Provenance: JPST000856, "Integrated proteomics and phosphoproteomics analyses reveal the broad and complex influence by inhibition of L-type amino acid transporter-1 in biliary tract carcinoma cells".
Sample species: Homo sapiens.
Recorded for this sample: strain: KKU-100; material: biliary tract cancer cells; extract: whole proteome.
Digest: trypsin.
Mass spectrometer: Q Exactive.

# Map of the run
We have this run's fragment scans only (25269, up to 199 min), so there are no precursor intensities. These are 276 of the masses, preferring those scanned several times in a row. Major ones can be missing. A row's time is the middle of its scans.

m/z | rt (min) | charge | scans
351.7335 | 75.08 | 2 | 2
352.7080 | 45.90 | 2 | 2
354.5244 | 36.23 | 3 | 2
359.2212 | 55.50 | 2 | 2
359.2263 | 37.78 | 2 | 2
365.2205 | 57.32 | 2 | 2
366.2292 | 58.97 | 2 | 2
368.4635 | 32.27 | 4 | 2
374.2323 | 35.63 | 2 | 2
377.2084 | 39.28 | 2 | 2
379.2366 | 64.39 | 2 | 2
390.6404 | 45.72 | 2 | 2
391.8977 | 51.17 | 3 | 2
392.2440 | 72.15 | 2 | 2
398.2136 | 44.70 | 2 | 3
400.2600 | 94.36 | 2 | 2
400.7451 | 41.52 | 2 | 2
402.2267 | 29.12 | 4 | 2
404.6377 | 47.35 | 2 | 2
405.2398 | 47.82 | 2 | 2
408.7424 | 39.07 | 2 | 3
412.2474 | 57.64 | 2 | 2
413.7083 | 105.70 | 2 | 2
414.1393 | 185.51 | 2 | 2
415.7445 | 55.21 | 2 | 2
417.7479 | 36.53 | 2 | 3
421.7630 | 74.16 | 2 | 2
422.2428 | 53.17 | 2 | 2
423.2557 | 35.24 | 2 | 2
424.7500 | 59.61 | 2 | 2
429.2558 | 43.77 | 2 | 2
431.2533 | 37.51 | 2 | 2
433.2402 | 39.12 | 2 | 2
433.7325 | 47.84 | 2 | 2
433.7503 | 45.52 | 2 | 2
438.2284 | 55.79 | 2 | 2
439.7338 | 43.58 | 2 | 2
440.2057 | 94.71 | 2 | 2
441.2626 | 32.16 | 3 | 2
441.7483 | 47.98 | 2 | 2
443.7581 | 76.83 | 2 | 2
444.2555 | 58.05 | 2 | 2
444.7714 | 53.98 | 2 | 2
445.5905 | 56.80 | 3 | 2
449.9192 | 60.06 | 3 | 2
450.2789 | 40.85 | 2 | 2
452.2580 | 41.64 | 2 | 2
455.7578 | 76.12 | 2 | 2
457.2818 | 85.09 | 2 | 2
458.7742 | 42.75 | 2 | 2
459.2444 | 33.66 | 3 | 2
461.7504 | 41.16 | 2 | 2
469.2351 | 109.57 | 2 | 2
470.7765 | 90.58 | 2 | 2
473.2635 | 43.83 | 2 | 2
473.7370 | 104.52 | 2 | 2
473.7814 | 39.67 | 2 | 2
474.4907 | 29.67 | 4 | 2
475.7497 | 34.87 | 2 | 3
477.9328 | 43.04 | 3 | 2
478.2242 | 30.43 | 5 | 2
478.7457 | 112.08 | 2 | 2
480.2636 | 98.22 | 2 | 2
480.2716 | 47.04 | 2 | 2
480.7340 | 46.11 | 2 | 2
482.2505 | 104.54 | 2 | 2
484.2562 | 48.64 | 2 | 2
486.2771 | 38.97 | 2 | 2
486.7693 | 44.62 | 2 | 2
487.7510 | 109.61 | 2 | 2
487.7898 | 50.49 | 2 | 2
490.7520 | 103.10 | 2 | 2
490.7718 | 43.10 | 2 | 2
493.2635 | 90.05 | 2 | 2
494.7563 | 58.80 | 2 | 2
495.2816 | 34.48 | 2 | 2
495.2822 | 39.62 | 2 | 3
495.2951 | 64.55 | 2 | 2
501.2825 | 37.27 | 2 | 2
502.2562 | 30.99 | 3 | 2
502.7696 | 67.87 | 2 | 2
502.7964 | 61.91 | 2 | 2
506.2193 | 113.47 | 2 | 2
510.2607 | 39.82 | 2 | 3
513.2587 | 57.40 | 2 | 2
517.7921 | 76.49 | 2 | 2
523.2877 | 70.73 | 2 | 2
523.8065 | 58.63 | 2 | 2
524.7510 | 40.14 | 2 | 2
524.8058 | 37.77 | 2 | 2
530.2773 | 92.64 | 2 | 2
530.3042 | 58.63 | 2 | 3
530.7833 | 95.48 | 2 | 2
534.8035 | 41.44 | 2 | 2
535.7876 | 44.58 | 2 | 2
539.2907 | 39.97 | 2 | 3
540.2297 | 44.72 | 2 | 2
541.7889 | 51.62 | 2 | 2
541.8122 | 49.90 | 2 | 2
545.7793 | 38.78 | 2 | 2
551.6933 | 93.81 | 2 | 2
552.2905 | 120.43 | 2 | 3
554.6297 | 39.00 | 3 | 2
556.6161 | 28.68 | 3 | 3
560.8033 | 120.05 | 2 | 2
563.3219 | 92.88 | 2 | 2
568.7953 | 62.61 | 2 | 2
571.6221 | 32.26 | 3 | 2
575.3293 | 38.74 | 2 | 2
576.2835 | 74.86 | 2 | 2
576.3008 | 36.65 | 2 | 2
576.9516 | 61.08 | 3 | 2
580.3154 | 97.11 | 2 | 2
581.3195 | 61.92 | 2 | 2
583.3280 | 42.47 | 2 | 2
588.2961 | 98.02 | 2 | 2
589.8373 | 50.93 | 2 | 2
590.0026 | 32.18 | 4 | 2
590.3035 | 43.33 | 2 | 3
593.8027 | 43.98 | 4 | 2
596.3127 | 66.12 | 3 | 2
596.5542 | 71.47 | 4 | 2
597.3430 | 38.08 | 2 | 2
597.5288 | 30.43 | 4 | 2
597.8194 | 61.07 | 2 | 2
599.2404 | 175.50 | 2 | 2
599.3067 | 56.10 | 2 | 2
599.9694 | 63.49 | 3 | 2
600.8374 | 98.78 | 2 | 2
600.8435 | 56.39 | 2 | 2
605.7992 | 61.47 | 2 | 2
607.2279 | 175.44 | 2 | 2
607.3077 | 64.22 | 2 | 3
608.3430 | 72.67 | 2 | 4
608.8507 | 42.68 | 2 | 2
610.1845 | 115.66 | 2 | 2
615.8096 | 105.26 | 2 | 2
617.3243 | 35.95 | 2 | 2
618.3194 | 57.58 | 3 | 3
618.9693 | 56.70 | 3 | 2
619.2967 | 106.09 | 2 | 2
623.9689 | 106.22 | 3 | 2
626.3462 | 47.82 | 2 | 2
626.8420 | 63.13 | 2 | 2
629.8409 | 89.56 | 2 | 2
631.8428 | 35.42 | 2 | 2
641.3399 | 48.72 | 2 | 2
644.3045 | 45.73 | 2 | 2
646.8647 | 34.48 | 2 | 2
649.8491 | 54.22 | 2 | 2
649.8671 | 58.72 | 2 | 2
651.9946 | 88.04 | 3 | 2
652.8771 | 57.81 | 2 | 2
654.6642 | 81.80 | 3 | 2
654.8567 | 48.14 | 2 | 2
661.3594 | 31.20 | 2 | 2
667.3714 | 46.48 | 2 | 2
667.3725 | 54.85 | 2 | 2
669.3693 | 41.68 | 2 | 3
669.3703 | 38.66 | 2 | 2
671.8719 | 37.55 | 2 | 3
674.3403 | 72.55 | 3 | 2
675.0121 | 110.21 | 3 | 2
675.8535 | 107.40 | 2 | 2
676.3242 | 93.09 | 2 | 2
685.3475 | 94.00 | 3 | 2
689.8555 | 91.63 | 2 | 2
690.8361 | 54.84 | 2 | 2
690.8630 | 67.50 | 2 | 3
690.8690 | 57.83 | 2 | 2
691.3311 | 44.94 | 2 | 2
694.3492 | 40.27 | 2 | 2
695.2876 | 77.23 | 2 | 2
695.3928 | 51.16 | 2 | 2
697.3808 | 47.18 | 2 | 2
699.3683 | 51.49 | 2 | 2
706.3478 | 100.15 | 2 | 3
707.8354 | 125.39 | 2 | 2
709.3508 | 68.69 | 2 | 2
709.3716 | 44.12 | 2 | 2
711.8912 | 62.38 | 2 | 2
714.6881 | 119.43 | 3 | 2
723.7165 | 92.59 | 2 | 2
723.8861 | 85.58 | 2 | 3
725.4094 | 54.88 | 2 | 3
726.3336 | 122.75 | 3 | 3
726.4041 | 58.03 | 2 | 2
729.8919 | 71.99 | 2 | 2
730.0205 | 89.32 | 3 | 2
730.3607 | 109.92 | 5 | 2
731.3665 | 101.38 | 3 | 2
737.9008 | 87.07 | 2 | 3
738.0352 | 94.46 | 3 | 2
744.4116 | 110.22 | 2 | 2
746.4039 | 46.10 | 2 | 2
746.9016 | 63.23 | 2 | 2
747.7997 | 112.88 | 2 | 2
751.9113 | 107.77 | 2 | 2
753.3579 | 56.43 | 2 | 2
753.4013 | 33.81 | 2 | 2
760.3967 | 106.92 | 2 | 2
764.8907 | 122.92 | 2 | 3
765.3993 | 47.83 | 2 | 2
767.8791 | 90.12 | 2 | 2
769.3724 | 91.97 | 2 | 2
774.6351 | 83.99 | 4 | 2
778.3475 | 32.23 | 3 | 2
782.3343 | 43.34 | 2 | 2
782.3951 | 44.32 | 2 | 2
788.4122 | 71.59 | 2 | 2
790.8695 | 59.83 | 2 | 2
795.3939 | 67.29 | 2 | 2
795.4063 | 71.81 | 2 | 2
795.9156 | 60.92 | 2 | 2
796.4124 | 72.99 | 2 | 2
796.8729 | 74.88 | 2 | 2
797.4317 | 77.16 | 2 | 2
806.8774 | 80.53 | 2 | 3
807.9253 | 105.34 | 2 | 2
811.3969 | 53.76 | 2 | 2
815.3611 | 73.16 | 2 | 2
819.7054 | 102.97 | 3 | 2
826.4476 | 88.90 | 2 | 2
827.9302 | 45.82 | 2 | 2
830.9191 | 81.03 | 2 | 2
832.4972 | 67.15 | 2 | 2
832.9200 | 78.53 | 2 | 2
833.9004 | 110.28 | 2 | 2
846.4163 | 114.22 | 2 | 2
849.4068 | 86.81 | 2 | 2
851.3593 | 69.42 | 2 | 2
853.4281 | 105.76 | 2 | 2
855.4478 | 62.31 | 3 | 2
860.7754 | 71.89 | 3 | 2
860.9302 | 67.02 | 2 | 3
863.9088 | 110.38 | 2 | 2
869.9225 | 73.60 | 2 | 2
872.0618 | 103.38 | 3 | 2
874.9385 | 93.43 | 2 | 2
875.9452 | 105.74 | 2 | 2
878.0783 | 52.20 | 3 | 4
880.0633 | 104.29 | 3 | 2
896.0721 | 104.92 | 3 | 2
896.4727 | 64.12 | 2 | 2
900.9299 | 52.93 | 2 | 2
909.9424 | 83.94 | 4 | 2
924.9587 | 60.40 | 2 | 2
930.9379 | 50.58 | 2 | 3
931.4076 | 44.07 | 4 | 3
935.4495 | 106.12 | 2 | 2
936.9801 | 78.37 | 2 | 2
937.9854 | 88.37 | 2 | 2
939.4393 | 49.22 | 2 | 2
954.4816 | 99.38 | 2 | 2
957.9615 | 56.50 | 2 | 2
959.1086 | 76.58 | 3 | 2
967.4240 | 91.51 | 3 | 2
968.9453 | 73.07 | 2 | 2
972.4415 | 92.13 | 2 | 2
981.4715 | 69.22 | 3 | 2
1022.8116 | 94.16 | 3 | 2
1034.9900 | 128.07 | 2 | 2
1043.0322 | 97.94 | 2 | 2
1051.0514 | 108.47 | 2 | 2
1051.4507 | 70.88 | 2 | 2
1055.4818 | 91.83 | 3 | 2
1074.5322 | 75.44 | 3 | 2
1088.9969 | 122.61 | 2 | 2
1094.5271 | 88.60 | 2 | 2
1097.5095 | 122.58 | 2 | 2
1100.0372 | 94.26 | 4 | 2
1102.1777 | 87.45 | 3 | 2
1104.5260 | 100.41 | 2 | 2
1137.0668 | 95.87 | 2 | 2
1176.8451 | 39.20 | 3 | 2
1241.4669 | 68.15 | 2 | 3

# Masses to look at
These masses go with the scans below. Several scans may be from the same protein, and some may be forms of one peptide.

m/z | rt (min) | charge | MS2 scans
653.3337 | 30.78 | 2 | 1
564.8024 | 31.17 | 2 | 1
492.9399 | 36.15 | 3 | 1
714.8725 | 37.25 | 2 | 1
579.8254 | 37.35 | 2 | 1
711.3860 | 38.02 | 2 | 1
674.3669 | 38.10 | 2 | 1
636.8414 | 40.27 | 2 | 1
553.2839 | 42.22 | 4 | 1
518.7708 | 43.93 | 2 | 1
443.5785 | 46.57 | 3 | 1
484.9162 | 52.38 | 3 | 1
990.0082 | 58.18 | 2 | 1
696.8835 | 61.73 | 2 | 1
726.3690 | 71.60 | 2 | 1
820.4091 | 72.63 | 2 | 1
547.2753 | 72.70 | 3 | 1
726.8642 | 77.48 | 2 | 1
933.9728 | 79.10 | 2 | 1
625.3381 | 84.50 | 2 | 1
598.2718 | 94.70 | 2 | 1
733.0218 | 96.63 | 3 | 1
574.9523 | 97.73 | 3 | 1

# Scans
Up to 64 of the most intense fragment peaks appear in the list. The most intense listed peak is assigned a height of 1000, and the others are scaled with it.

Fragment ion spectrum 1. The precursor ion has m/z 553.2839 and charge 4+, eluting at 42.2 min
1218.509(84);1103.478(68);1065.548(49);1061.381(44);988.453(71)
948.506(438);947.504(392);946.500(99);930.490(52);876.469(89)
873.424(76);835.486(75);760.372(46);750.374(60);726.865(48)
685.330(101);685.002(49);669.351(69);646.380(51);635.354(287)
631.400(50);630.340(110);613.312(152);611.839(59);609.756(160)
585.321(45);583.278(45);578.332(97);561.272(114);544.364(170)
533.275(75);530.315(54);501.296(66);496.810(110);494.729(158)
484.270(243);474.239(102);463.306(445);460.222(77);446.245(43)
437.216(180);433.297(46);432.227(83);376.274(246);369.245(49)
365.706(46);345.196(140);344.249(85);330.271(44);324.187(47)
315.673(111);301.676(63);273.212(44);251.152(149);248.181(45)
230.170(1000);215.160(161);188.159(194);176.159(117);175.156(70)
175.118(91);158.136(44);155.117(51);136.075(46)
Fragment matches: 230.170: cleaved tag | 251.152: b2^2 | 315.673: b3^2 | 376.274: y1 | 437.216: b5^2 | 463.306: y2 | 484.270: b2-NH3 | 494.729: b6^2 | 496.810: y5^2 | 501.296: b2 | 530.315: int(DK(tmt)G) | 578.332: y3 | 583.278: b11^3 | 609.756: b8^2 | 611.839: y7^2 | 613.312: b3-NH3 | 630.340: b3 | 635.354: y4 | 669.351: y8^2 | 726.865: y9^2 | 873.424: b5 | 988.453: b6 | 1103.478: b7 | 1218.509: b8
Best candidate: (tmt)-RDEQDDDDK(tmt)GDSK(tmt)
How sure: secure
Other contenders: none
From: Golgi phosphoprotein 3 (GOLPH3, Q9H4A6)

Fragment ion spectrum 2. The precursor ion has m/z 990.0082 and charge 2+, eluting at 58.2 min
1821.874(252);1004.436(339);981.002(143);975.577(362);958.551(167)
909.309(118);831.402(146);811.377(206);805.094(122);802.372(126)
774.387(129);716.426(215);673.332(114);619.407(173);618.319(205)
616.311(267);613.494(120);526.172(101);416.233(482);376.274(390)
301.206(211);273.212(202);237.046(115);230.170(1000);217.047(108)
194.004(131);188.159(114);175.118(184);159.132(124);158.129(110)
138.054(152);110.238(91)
Fragment matches: 230.170: cleaved tag | 273.212: a1 | 301.206: b1 | 376.274: y1 | 416.233: b2 | 616.311: b4 | 619.407: y3 | 673.332: b5 | 716.426: y4-NH3 | 802.372: b6 | 958.551: y6-NH3 | 975.577: y6 | 981.002: parent-H2O^2 | 1004.436: b8
Best candidate: (tmt)-ADAEGESDLENSRK(tmt)
How sure: secure
Other contenders: none
From: Talin-1 (TLN1, Q9Y490)

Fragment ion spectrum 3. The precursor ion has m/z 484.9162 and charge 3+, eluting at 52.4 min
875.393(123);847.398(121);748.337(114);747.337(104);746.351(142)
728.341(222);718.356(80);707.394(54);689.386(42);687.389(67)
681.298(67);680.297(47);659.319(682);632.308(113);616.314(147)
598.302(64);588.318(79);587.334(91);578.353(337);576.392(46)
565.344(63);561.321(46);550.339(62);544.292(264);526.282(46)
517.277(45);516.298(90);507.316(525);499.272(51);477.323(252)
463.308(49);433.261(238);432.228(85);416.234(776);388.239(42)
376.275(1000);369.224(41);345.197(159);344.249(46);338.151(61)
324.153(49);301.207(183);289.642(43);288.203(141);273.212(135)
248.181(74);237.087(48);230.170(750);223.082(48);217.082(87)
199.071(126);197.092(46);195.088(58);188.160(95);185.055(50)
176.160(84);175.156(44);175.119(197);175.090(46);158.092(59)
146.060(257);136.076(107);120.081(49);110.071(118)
Fragment matches: 199.071: int(SE-H2O) | 217.082: int(SE) | 230.170: cleaved tag | 273.212: a1 | 301.207: b1 | 345.197: y4-H2O^2 | 376.275: y1 | 388.239: a2 | 416.234: b2 | 507.316: y2 | 516.298: a3 | 526.282: b3-H2O | 544.292: b3 | 561.321: y3-NH3 | 578.353: y3 | 659.319: b4 | 689.386: y4-H2O | 707.394: y4 | 718.356: a5 | 728.341: b5-H2O | 746.351: b5 | 847.398: a6 | 875.393: b6
Best candidate: (tmt)-ADQDSEAMK(tmt)
How sure: secure
Other contenders: none
From: Talin-1 (TLN1, Q9Y490)

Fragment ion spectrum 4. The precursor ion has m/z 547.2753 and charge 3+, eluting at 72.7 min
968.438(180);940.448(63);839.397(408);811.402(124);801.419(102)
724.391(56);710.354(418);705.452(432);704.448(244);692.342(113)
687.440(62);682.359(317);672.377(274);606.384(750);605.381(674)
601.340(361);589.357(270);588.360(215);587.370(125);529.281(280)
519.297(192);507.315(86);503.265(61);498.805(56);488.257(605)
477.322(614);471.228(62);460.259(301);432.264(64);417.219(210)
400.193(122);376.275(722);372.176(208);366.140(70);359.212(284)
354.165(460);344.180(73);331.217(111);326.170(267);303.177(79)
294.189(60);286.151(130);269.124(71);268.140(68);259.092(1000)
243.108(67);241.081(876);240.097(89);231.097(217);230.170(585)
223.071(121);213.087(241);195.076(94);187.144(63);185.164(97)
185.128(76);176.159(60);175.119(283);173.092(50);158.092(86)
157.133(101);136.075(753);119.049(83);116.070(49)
Fragment matches: 136.075: immonium Y | 158.092: y1-NH3 | 175.119: y1 | 230.170: cleaved tag | 286.151: y2-NH3 | 303.177: y2 | 331.217: a1 | 359.212: b1 | 400.193: y3-NH3 | 417.219: y3 | 432.264: a2 | 460.259: b2 | 471.228: y4-NH3 | 488.257: y4 | 519.297: a3 | 529.281: b3-H2O | 601.340: y5 | 672.377: y6 | 682.359: a4 | 692.342: b4-H2O | 710.354: b4 | 801.419: y7 | 811.402: a5 | 839.397: b5 | 940.448: a6 | 968.438: b6
Best candidate: (tmt)-ETSYEEALANQR
How sure: secure
Other contenders: none
From: Ribosome-binding protein 1 (RRBP1, Q9P2E9)

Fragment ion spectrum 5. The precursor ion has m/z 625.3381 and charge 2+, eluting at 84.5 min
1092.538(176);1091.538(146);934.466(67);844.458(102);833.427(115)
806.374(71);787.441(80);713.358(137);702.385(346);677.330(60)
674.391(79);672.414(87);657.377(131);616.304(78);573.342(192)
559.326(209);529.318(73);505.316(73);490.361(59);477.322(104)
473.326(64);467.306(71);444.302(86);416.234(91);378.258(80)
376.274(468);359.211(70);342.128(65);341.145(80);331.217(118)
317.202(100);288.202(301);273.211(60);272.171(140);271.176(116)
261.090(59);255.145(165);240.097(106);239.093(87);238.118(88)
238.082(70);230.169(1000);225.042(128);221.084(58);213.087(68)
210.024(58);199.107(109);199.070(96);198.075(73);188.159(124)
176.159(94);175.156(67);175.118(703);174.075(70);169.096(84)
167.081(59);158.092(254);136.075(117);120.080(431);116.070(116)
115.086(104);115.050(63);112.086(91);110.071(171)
Fragment matches: 112.086: immonium R-NH3 | 158.092: y1-NH3 | 175.118: y1 | 230.169: cleaved tag | 271.176: y2-NH3 | 288.202: y2 | 331.217: b1 | 444.302: b2 | 573.342: b3 | 674.391: a4 | 677.330: y5 | 702.385: b4 | 806.374: y6 | 833.427: b5
Best candidate: (tmt)-TLEEMELR
How sure: secure
Other contenders: none
From: ELKS/Rab6-interacting/CAST family member 1 (ERC1, Q8IUD2) (or a close relative)

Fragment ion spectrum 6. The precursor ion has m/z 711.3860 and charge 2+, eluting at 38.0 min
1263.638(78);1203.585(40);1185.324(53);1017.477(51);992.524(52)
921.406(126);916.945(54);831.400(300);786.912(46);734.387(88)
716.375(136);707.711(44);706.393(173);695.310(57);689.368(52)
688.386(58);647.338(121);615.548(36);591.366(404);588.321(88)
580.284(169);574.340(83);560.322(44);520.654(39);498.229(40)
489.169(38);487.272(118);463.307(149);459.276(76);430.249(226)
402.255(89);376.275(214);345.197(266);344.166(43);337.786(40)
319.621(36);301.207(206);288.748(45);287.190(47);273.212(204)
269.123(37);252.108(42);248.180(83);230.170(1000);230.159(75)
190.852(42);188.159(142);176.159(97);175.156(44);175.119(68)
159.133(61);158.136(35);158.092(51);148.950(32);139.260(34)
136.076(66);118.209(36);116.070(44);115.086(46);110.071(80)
Fragment matches: 230.170: cleaved tag | 273.212: a1 | 301.207: b1 | 376.275: y1 | 402.255: a2 | 430.249: b2 | 459.276: a3 | 463.307: y2 | 487.272: b3 | 560.322: a4 | 574.340: y3-NH3 | 588.321: b4 | 591.366: y3 | 688.386: y4-H2O | 689.368: y4-NH3 | 706.393: y4 | 716.375: b5 | 831.400: b6 | 992.524: y7
Best candidate: (tmt)-AEGTQN(deam)QSK(tmt)
How sure: secure
Other contenders: none
From: Ribosome-binding protein 1 (RRBP1, Q9P2E9)

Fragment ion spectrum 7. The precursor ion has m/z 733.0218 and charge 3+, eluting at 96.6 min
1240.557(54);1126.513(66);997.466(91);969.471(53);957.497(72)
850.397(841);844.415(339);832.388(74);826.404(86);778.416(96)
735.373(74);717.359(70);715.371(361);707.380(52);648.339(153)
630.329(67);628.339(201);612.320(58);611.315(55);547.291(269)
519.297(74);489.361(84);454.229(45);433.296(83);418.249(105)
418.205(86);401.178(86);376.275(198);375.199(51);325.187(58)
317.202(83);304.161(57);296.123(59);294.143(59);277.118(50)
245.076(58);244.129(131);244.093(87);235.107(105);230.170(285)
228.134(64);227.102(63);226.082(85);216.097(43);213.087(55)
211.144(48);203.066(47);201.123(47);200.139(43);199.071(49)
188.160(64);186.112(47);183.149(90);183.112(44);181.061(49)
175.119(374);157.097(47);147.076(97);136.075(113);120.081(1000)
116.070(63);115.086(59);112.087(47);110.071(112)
Fragment matches: 112.087: immonium R-NH3 | 120.081: immonium F | 175.119: y1 | 183.149: int(PL-CO) | 200.139: int(NI-CO) | 203.066: int(SD) | 211.144: int(PL) | 216.097: int(EN-CO) | 226.082: int(EN-H2O) | 228.134: int(NI) | 230.170: cleaved tag | 244.093: int(EN) | 277.118: int(FE) | 304.161: y2 | 317.202: b1 | 325.187: int(PLN) | 401.178: y3-NH3 | 418.205: y3 | 418.249: b2 | 454.229: int(PLNE) | 519.297: a3 | 547.291: b3 | 611.315: y5-NH3 | 628.339: y5 | 630.329: b4-H2O | 648.339: b4 | 707.380: a5 | 715.371: y6 | 717.359: b5-H2O | 735.373: b5 | 826.404: y7-H2O | 832.388: b6-H2O | 844.415: y7 | 850.397: b6 | 957.497: y8 | 969.471: a7 | 997.466: b7 | 1126.513: b8 | 1240.557: b9
Best candidate: (tmt)-STETSDFENIESPLNER
How sure: secure
Other contenders: none
From: Ubiquitin carboxyl-terminal hydrolase 47 (USP47, Q96K76)

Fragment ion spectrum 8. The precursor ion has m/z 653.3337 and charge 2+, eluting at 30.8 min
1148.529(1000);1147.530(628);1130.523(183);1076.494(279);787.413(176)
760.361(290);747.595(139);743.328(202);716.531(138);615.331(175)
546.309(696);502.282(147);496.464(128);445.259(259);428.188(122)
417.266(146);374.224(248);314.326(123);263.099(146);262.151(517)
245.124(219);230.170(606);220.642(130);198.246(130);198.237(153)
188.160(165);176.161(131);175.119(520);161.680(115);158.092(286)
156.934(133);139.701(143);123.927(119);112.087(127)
Fragment matches: 112.087: immonium R-NH3 | 158.092: y1-NH3 | 175.119: y1 | 230.170: cleaved tag | 245.124: y2-NH3 | 262.151: y2 | 374.224: b2 | 417.266: a3 | 445.259: b3 | 546.309: b4 | 743.328: y7-NH3 | 760.361: y7 | 787.413: b7
Best candidate: (tmt)-GSATPSGQESR
How sure: secure
Other contenders: none
From: Chromobox protein homolog 2 (CBX2, Q14781)

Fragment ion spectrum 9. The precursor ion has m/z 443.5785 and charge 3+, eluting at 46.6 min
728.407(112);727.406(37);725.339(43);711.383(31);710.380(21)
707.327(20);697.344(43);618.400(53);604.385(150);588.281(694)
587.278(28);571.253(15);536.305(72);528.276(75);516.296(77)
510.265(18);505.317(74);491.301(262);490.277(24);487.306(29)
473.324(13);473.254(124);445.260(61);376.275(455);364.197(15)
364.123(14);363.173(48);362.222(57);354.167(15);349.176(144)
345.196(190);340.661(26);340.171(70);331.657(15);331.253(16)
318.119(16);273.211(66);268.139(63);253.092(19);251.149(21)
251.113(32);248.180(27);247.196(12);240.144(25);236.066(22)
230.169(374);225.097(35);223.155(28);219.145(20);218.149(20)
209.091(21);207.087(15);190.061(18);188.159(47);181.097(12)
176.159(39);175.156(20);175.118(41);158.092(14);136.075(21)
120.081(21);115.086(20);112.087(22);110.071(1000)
Fragment matches: 110.071: immonium H | 223.155: int(HL-CO) | 225.097: int(DH-CO) | 230.169: cleaved tag | 251.149: int(HL) | 253.092: int(DH) | 345.196: b1 | 354.167: b4-H2O^2 | 362.222: y4-H2O^2 | 363.173: b4^2 | 376.275: y1 | 445.260: a2 | 473.254: b2 | 491.301: y2 | 571.253: b3-NH3 | 588.281: b3 | 604.385: y3 | 697.344: a4 | 707.327: b4-H2O | 725.339: b4
Best candidate: (tmt)-DQDHLDK(tmt)
How sure: secure
Other contenders: none
From: p53 and DNA damage-regulated protein 1 (PDRG1, Q9NUG6)

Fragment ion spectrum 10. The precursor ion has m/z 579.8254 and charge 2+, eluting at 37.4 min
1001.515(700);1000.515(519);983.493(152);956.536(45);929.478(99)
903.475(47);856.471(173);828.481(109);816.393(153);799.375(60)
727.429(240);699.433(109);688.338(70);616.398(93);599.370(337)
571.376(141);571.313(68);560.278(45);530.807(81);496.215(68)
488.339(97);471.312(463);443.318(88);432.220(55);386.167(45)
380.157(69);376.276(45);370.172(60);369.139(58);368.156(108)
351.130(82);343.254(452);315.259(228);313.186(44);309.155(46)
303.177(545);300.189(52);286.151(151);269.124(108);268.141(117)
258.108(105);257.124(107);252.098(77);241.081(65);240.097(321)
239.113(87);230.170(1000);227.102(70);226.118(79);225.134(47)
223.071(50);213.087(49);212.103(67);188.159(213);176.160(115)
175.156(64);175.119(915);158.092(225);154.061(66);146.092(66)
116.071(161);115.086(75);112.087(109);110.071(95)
Fragment matches: 112.087: immonium R-NH3 | 158.092: y1-NH3 | 175.119: y1 | 230.170: cleaved tag | 240.097: int(QE-H2O) | 257.124: int(QQ) | 258.108: int(QE) | 286.151: y2-NH3 | 303.177: y2 | 315.259: a1 | 343.254: b1 | 368.156: int(QQE-H2O) | 386.167: int(QQE) | 432.220: y3 | 443.318: a2 | 471.312: b2 | 560.278: y4 | 571.313: parent-NH3^2 | 571.376: a3 | 599.370: b3 | 688.338: y5 | 699.433: a4 | 727.429: b4 | 799.375: y6-NH3 | 816.393: y6 | 828.481: a5 | 856.471: b5
Best candidate: (tmt)-LQQQEQR
How sure: secure
Other contenders: none
From: Centrosomal protein of 170 kDa (CEP170, Q5SW79)

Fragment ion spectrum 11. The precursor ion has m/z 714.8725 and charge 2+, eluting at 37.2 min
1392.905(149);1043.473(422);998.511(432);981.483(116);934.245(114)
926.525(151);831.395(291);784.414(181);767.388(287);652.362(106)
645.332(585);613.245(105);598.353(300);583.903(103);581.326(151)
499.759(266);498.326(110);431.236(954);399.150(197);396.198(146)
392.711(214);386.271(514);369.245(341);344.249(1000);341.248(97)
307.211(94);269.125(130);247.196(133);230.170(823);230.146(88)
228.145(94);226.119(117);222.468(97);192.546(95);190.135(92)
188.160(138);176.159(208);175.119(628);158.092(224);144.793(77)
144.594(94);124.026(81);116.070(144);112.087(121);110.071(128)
Fragment matches: 112.087: immonium R-NH3 | 158.092: y1-NH3 | 175.119: y1 | 230.170: cleaved tag | 386.271: b1 | 392.711: b5^2 | 399.150: int(PDAD) | 431.236: y3 | 499.759: b7^2 | 581.326: b3-NH3 | 598.353: b3 | 613.245: int(PDADVD) | 645.332: y5 | 652.362: b4-NH3 | 767.388: b5-NH3 | 784.414: b5 | 831.395: y7 | 981.483: b7-NH3 | 998.511: b7 | 1043.473: y9
Best candidate: (tmt)-RPDADVDQQR
How sure: secure
Other contenders: none
From: DnaJ homolog subfamily C member 15 (DNAJC15, Q9Y5T4)

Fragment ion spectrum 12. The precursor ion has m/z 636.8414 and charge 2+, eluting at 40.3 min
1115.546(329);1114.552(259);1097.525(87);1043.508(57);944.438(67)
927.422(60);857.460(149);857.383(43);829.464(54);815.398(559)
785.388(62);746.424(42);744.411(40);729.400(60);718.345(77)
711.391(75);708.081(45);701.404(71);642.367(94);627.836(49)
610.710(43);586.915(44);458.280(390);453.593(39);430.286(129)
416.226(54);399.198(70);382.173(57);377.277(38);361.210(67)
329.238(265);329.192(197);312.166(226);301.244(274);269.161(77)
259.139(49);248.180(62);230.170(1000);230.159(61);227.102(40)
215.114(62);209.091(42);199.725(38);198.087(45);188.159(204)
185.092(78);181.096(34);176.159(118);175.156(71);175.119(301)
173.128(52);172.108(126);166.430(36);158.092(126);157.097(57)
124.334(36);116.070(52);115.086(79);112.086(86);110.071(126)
Fragment matches: 112.086: immonium R-NH3 | 157.097: int(PS-CO) | 158.092: y1-NH3 | 175.119: y1 | 185.092: int(PS) | 209.091: int(EP-H2O) | 215.114: y2-NH3 | 227.102: int(EP) | 230.170: cleaved tag | 301.244: a1 | 312.166: y3-NH3 | 329.192: y3 | 329.238: b1 | 399.198: y4-NH3 | 416.226: y4 | 430.286: a2 | 458.280: b2 | 627.836: parent-H2O^2 | 642.367: b4 | 701.404: a5 | 711.391: b5-H2O | 718.345: y7 | 729.400: b5 | 815.398: y8 | 829.464: a6 | 857.460: b6 | 927.422: y9-NH3 | 944.438: y9
Best candidate: (tmt)-VEPSSQSPGR
How sure: secure
Other contenders: none
From: ELKS/Rab6-interacting/CAST family member 1 (ERC1, Q8IUD2)

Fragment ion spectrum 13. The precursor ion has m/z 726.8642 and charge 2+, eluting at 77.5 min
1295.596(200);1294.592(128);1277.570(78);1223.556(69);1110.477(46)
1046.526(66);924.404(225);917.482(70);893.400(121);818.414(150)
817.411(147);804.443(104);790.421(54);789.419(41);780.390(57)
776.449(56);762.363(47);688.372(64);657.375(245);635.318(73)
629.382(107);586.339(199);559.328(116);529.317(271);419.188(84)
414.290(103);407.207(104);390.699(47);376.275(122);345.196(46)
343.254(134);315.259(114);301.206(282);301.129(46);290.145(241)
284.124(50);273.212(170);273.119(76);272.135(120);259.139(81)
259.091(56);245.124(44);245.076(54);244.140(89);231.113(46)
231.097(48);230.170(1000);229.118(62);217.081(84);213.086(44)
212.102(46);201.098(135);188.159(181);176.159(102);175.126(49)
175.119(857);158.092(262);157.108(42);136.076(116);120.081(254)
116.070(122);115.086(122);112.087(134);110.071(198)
Fragment matches: 112.087: immonium R-NH3 | 120.081: immonium F | 157.108: y1-H2O | 158.092: y1-NH3 | 175.119: y1 | 230.170: cleaved tag | 272.135: y2-H2O | 273.119: y2-NH3 | 273.212: a1 | 290.145: y2 | 301.206: b1 | 414.290: b2 | 419.188: y3 | 529.317: b3 | 586.339: b4 | 629.382: a5 | 657.375: b5 | 776.449: a6 | 804.443: b6 | 924.404: y8
Best candidate: (tmt)-ALDGAFTEEN(deam)R
How sure: secure
Other contenders: none
From: Talin-1 (TLN1, Q9Y490)

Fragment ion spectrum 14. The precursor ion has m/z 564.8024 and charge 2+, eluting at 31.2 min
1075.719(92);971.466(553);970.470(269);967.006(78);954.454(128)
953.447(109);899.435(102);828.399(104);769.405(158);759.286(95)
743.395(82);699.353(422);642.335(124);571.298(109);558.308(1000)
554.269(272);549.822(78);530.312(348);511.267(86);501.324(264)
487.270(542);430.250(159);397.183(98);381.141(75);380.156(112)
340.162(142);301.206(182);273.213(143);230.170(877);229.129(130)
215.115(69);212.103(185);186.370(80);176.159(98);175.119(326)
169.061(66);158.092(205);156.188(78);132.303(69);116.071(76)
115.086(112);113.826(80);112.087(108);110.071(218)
Fragment matches: 112.087: immonium R-NH3 | 158.092: y1-NH3 | 175.119: y1 | 212.103: int(PN) | 215.115: y2-NH3 | 230.170: cleaved tag | 273.213: a1 | 301.206: b1 | 340.162: int(PNQ) | 397.183: int(PNQG) | 430.250: b2 | 487.270: b3 | 530.312: a4 | 554.269: y5-NH3 | 558.308: b4 | 571.298: y5 | 642.335: y6 | 699.353: y7 | 769.405: b6 | 828.399: y8
Best candidate: (tmt)-AEGAPNQGR
How sure: secure
Other contenders: none
From: Ribosome-binding protein 1 (RRBP1, Q9P2E9)

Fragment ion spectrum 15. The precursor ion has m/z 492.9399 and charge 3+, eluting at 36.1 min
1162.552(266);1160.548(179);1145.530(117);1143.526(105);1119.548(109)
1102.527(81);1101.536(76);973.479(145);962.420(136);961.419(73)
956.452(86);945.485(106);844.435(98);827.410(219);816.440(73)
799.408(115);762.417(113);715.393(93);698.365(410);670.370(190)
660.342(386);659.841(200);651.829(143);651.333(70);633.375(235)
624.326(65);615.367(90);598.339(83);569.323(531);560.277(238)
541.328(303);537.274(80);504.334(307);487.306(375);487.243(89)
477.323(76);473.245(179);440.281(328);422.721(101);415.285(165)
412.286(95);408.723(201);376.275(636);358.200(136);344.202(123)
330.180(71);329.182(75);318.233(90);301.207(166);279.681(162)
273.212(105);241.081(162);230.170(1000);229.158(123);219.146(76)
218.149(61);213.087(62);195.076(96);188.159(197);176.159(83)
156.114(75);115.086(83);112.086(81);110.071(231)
Fragment matches: 112.086: immonium R-NH3 | 229.158: b2^2 | 230.170: cleaved tag | 273.212: a1 | 301.207: b1 | 358.200: b4^2 | 376.275: y1 | 422.721: b5^2 | 440.281: b2-NH3 | 487.243: b6^2 | 487.306: y2-NH3 | 504.334: y2 | 569.323: b3-NH3 | 615.367: y3-H2O | 633.375: y3 | 698.365: b4-NH3 | 715.393: b4 | 762.417: y4 | 816.440: a5 | 827.410: b5-NH3 | 844.435: b5 | 945.485: a6 | 956.452: b6-NH3 | 973.479: b6 | 1101.536: b7
Best candidate: (tmt)-AREEEEQK(tmt)
How sure: secure
Other contenders: none
From: 28 kDa heat- and acid-stable phosphoprotein (PDAP1, Q13442)

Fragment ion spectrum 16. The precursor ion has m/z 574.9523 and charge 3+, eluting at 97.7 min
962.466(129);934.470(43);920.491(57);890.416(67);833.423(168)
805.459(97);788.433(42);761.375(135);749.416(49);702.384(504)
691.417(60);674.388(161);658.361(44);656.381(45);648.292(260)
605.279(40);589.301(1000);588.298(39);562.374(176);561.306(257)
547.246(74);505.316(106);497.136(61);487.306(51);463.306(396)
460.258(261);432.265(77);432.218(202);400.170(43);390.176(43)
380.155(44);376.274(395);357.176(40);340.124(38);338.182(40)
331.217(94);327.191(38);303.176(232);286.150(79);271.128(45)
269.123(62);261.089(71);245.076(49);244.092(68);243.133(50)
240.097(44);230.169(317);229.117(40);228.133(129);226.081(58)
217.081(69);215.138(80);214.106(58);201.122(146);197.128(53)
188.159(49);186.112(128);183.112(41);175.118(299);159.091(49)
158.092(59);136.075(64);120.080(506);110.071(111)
Fragment matches: 158.092: y1-NH3 | 175.118: y1 | 197.128: int(LT-H2O) | 215.138: int(LT) | 217.081: int(TD) | 230.169: cleaved tag | 243.133: int(EL) | 245.076: int(DE) | 261.089: int(ME) | 286.150: y2-NH3 | 303.176: y2 | 331.217: b1 | 432.218: y3 | 432.265: a2 | 460.258: b2 | 547.246: y4 | 561.306: a3 | 589.301: b3 | 648.292: y5 | 674.388: a4 | 702.384: b4 | 761.375: y6 | 833.423: b5 | 890.416: y7 | 934.470: a6 | 962.466: b6
Best candidate: (tmt)-TEELMELTDEQR
How sure: secure
Other contenders: none
From: Ubiquitin carboxyl-terminal hydrolase 47 (USP47, Q96K76)

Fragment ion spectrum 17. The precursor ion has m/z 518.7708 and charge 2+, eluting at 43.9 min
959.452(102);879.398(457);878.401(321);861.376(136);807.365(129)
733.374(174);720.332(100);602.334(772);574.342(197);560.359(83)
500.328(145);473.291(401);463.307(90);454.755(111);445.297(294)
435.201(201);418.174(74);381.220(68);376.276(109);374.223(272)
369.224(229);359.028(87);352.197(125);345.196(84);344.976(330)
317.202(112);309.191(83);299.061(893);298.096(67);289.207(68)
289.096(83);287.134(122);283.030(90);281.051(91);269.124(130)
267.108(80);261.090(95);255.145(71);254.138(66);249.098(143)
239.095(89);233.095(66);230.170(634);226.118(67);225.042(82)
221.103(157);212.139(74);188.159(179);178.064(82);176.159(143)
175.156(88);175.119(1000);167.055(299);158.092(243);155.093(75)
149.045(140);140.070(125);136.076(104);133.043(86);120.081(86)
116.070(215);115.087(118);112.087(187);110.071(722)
Fragment matches: 112.087: immonium R-NH3 | 158.092: y1-NH3 | 175.119: y1 | 230.170: cleaved tag | 287.134: y2-NH3 | 289.207: a1 | 317.202: b1 | 374.223: b2 | 418.174: y3-NH3 | 435.201: y3 | 445.297: a3 | 473.291: b3 | 574.342: a4 | 602.334: b4 | 720.332: y6 | 733.374: b5
Best candidate: (tmt)-SGVEMER
How sure: secure
Other contenders: none
From: AMSH-like protease (STAMBPL1, Q96FJ0)

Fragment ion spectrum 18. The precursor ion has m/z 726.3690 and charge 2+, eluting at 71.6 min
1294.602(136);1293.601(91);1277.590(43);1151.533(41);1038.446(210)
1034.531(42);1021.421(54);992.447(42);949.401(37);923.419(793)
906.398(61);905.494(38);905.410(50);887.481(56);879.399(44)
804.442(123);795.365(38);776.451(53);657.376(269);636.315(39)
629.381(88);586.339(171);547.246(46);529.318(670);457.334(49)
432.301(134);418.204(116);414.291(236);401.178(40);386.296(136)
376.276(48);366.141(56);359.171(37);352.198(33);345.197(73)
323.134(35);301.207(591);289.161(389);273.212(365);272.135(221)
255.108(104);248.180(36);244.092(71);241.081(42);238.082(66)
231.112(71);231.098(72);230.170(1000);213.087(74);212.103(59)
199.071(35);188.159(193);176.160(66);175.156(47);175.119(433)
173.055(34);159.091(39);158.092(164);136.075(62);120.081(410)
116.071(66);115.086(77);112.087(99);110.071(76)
Against scan 13, the neutral mass is about 0.99 Da lighter. Recurring here: that scan's b1, b2, b3, b4, b5, b6 and y1. Moved by the same mass: that scan's y2 to 289.161, y3 to 418.204, y8 to 923.419.
Fragment matches: 112.087: immonium R-NH3 | 120.081: immonium F | 158.092: y1-NH3 | 173.055: int(DG) | 175.119: y1 | 213.087: int(TE-H2O) | 230.170: cleaved tag | 231.098: int(TE) | 244.092: int(EN) | 272.135: y2-NH3 | 273.212: a1 | 289.161: y2 | 301.207: b1 | 386.296: a2 | 401.178: y3-NH3 | 414.291: b2 | 418.204: y3 | 529.318: b3 | 547.246: y4 | 586.339: b4 | 629.381: a5 | 657.376: b5 | 776.451: a6 | 795.365: y6 | 804.442: b6 | 887.481: b7-H2O | 905.410: y8-H2O | 905.494: b7 | 906.398: y8-NH3 | 923.419: y8 | 1021.421: y9-NH3 | 1034.531: b8 | 1038.446: y9 | 1151.533: y10
Best candidate: (tmt)-ALDGAFTEENR
How sure: secure
Other contenders: none
From: Talin-1 (TLN1, Q9Y490)

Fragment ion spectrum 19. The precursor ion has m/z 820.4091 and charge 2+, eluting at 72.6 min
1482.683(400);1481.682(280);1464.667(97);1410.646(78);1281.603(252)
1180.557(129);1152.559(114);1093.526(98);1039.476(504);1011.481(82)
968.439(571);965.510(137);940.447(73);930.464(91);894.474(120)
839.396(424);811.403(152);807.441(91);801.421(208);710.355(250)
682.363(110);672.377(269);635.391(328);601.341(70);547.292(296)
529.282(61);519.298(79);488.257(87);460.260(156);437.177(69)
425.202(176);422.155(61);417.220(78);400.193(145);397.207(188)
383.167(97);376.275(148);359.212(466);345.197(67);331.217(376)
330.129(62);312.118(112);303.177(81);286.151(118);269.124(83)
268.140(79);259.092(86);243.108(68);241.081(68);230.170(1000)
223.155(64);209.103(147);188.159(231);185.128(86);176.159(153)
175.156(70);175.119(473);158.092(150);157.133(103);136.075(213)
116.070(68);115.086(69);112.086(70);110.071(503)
The same neutral mass as scan 4, in a different charge state and at about the same time. The peaks in common include that scan's b6, y1, y2, y3, y4, y5, y6 and y7.
Fragment matches: 112.086: immonium R-NH3 | 136.075: immonium Y | 157.133: int(AL-CO) | 158.092: y1-NH3 | 175.119: y1 | 185.128: int(AL) | 230.170: cleaved tag | 241.081: int(EE-H2O) | 243.108: int(NQ) | 259.092: int(EE) | 286.151: y2-NH3 | 303.177: y2 | 312.118: int(EEA-H2O) | 330.129: int(EEA) | 331.217: a1 | 359.212: b1 | 400.193: y3-NH3 | 417.220: y3 | 422.155: int(YEE) | 460.260: b2 | 488.257: y4 | 519.298: a3 | 529.282: b3-H2O | 547.292: b3 | 601.341: y5 | 672.377: y6 | 682.363: a4 | 710.355: b4 | 801.421: y7 | 811.403: parent-H2O^2 | 839.396: b5 | 930.464: y8 | 940.447: a6 | 968.439: b6 | 1011.481: a7 | 1039.476: b7 | 1093.526: y9 | 1152.559: b8 | 1180.557: y10 | 1281.603: y11
Best candidate: (tmt)-ETSYEEALANQR
How sure: secure
Other contenders: none
From: Ribosome-binding protein 1 (RRBP1, Q9P2E9)

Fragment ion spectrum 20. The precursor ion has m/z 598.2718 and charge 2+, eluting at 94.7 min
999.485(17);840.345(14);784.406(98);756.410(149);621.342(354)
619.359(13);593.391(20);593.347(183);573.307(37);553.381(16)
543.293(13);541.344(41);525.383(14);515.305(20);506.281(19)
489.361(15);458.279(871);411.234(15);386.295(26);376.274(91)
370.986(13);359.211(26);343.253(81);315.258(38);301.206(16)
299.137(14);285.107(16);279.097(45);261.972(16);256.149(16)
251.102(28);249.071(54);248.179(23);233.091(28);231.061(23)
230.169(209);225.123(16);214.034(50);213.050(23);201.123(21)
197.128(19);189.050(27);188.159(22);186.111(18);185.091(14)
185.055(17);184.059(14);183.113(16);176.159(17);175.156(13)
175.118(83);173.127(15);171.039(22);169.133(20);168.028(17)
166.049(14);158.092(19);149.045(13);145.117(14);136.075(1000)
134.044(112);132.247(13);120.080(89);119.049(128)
Fragment matches: 134.044: y1 | 136.075: immonium Y | 230.169: cleaved tag | 231.061: y2-H2O | 249.071: y2 | 251.102: int(DY-CO) | 279.097: int(DY) | 315.258: a1 | 343.253: b1 | 458.279: b2 | 593.347: a3 | 621.342: b3 | 756.410: a4 | 784.406: b4
Best candidate: (tmt)-LDYYYDD
How sure: secure
Other contenders: none
From: Torsin-1A (TOR1A, O14656)

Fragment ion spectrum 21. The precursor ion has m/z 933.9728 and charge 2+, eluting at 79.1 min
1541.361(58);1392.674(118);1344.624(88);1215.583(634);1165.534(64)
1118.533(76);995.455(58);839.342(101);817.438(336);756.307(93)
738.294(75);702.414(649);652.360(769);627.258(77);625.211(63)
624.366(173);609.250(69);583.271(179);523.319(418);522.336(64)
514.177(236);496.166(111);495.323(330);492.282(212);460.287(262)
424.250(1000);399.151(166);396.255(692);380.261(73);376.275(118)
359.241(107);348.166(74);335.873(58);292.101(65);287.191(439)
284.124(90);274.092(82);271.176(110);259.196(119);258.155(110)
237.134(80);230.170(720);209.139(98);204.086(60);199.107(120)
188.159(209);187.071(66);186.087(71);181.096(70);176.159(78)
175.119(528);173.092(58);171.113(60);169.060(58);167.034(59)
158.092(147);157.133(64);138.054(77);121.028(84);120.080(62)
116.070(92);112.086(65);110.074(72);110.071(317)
Fragment matches: 110.071: immonium H | 112.086: immonium R-NH3 | 158.092: y1-NH3 | 169.060: int(GE-H2O) | 173.092: int(TA) | 175.119: y1 | 187.071: int(GE) | 209.139: int(HV-CO) | 230.170: cleaved tag | 237.134: int(HV) | 259.196: a1 | 271.176: y2-NH3 | 284.124: int(EPG) | 287.191: b1 | 359.241: y3 | 396.255: a2 | 399.151: int(PGED) | 424.250: b2 | 460.287: y4 | 495.323: a3 | 514.177: int(PGEDD) | 523.319: b3 | 583.271: b9^2 | 624.366: a4 | 627.258: int(PGEDDL) | 652.360: b4 | 702.414: y6 | 817.438: y7 | 1118.533: y10 | 1165.534: b9 | 1215.583: y11 | 1344.624: y12
Best candidate: (tmt)-GHVEPGEDDLETALR
How sure: secure
Other contenders: none
From: Bis(5'-nucleosyl)-tetraphosphatase [asymmetrical] (NUDT2, P50583)

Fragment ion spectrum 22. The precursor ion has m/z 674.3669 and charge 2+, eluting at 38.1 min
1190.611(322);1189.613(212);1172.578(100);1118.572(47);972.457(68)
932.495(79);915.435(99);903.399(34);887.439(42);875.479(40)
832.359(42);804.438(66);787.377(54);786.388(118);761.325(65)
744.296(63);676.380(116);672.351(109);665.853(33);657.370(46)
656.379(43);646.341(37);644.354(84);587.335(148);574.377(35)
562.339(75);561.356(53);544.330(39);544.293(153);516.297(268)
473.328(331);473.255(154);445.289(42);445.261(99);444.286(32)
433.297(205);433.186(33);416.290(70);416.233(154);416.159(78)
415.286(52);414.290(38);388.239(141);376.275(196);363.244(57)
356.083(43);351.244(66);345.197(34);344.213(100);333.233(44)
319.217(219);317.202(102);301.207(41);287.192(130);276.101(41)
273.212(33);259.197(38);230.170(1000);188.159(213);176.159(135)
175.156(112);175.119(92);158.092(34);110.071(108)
Fragment matches: 230.170: cleaved tag | 259.197: a1 | 287.192: b1 | 376.275: y1 | 388.239: a2 | 415.286: y2-H2O | 416.233: b2 | 433.297: y2 | 445.261: a3 | 473.255: b3 | 516.297: a4 | 544.293: b4 | 544.330: y3-NH3 | 561.356: y3 | 644.354: a5 | 665.853: parent-NH3^2 | 672.351: b5 | 676.380: y4 | 787.377: b6 | 804.438: y5 | 875.479: y6 | 887.439: a7 | 915.435: b7 | 932.495: y7 | 972.457: b8
Best candidate: (tmt)-GEGAQN(deam)QGK(tmt)
How sure: favoured
Other contenders: (tmt)-GEGAQNQ(deam)GK(tmt) (outside chance)
From: Ribosome-binding protein 1 (RRBP1, Q9P2E9)

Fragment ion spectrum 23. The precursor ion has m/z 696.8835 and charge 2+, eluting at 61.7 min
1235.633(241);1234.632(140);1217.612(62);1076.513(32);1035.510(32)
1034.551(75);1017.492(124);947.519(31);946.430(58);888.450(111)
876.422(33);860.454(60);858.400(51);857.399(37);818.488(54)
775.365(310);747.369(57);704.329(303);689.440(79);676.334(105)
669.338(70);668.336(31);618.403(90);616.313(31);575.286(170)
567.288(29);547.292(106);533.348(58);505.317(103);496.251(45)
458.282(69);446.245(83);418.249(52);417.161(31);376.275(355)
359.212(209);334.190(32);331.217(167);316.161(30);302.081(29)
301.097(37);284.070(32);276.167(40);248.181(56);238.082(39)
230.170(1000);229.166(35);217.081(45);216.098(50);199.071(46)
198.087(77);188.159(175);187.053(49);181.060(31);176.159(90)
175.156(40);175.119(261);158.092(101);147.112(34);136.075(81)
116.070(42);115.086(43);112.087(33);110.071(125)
Fragment matches: 230.170: cleaved tag | 331.217: a1 | 359.212: b1 | 376.275: y1 | 417.161: int(SEEA) | 418.249: a2 | 446.245: b2 | 505.317: y2 | 547.292: a3 | 575.286: b3 | 618.403: y3 | 676.334: a4 | 689.440: y4 | 704.329: b4 | 747.369: a5 | 775.365: b5 | 818.488: y5 | 860.454: a6 | 888.450: b6 | 947.519: y6 | 1017.492: b7 | 1034.551: y7
Best candidate: (tmt)-ESEEALQ(deam)K(tmt)
How sure: secure
Other contenders: none
From: Ribosome-binding protein 1 (RRBP1, Q9P2E9)

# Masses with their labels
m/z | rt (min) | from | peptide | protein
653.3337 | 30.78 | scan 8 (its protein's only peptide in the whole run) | (tmt)-GSATPSGQESR | CBX2 (rests on one peptide)
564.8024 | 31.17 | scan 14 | (tmt)-AEGAPNQGR | RRBP1
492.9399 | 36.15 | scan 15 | (tmt)-AREEEEQK(tmt) | PDAP1
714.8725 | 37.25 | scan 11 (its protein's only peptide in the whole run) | (tmt)-RPDADVDQQR | DNAJC15 (rests on one peptide)
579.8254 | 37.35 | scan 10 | (tmt)-LQQQEQR | CEP170
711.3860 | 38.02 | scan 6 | (tmt)-AEGTQN(deam)QSK(tmt) | RRBP1
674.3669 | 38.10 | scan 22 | (tmt)-GEGAQN(deam)QGK(tmt) (site uncertain) | RRBP1
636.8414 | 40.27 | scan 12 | (tmt)-VEPSSQSPGR | ERC1
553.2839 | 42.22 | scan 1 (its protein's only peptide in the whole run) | (tmt)-RDEQDDDDK(tmt)GDSK(tmt) | GOLPH3 (rests on one peptide)
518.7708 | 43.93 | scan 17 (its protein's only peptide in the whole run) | (tmt)-SGVEMER | STAMBPL1 (rests on one peptide)
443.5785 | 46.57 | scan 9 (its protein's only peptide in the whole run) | (tmt)-DQDHLDK(tmt) | PDRG1 (rests on one peptide)
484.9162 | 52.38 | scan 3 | (tmt)-ADQDSEAMK(tmt) | TLN1
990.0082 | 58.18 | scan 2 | (tmt)-ADAEGESDLENSRK(tmt) | TLN1
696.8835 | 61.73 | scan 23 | (tmt)-ESEEALQ(deam)K(tmt) | RRBP1
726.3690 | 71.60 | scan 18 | (tmt)-ALDGAFTEENR | TLN1
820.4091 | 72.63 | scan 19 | (tmt)-ETSYEEALANQR | RRBP1
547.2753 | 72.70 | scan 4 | (tmt)-ETSYEEALANQR | RRBP1
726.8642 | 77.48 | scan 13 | (tmt)-ALDGAFTEEN(deam)R | TLN1
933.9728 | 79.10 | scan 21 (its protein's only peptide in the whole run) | (tmt)-GHVEPGEDDLETALR | NUDT2 (rests on one peptide)
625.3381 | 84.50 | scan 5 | (tmt)-TLEEMELR | ERC1 (or a close relative)
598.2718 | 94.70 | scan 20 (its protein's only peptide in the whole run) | (tmt)-LDYYYDD | TOR1A (rests on one peptide)
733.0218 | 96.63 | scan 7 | (tmt)-STETSDFENIESPLNER | USP47
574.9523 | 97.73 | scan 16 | (tmt)-TEELMELTDEQR | USP47

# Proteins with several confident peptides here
- Scans 2, 3, 13 and 18: 3 peptides of Talin-1 (TLN1, Q9Y490). These scans cover residues 842-855, 1545-1555 and 2446-2454 of its 2541 residues.
- Scans 4, 6, 14, 19, 22 and 23: 5 peptides of Ribosome-binding protein 1 (RRBP1, Q9P2E9). These scans cover residues 35-46, 202-210, 212-220, 322-330 and 875-882 of its 1410 residues.
- Scans 5 and 12: 2 peptides of ELKS/Rab6-interacting/CAST family member 1 (ERC1, Q8IUD2). These scans cover residues 11-20 and 287-294 of its 1116 residues. 1 of the peptides could also come from a close relative.
- Scans 7 and 16: 2 peptides of Ubiquitin carboxyl-terminal hydrolase 47 (USP47, Q96K76). These scans cover residues 899-915 and 1321-1332 of its 1375 residues.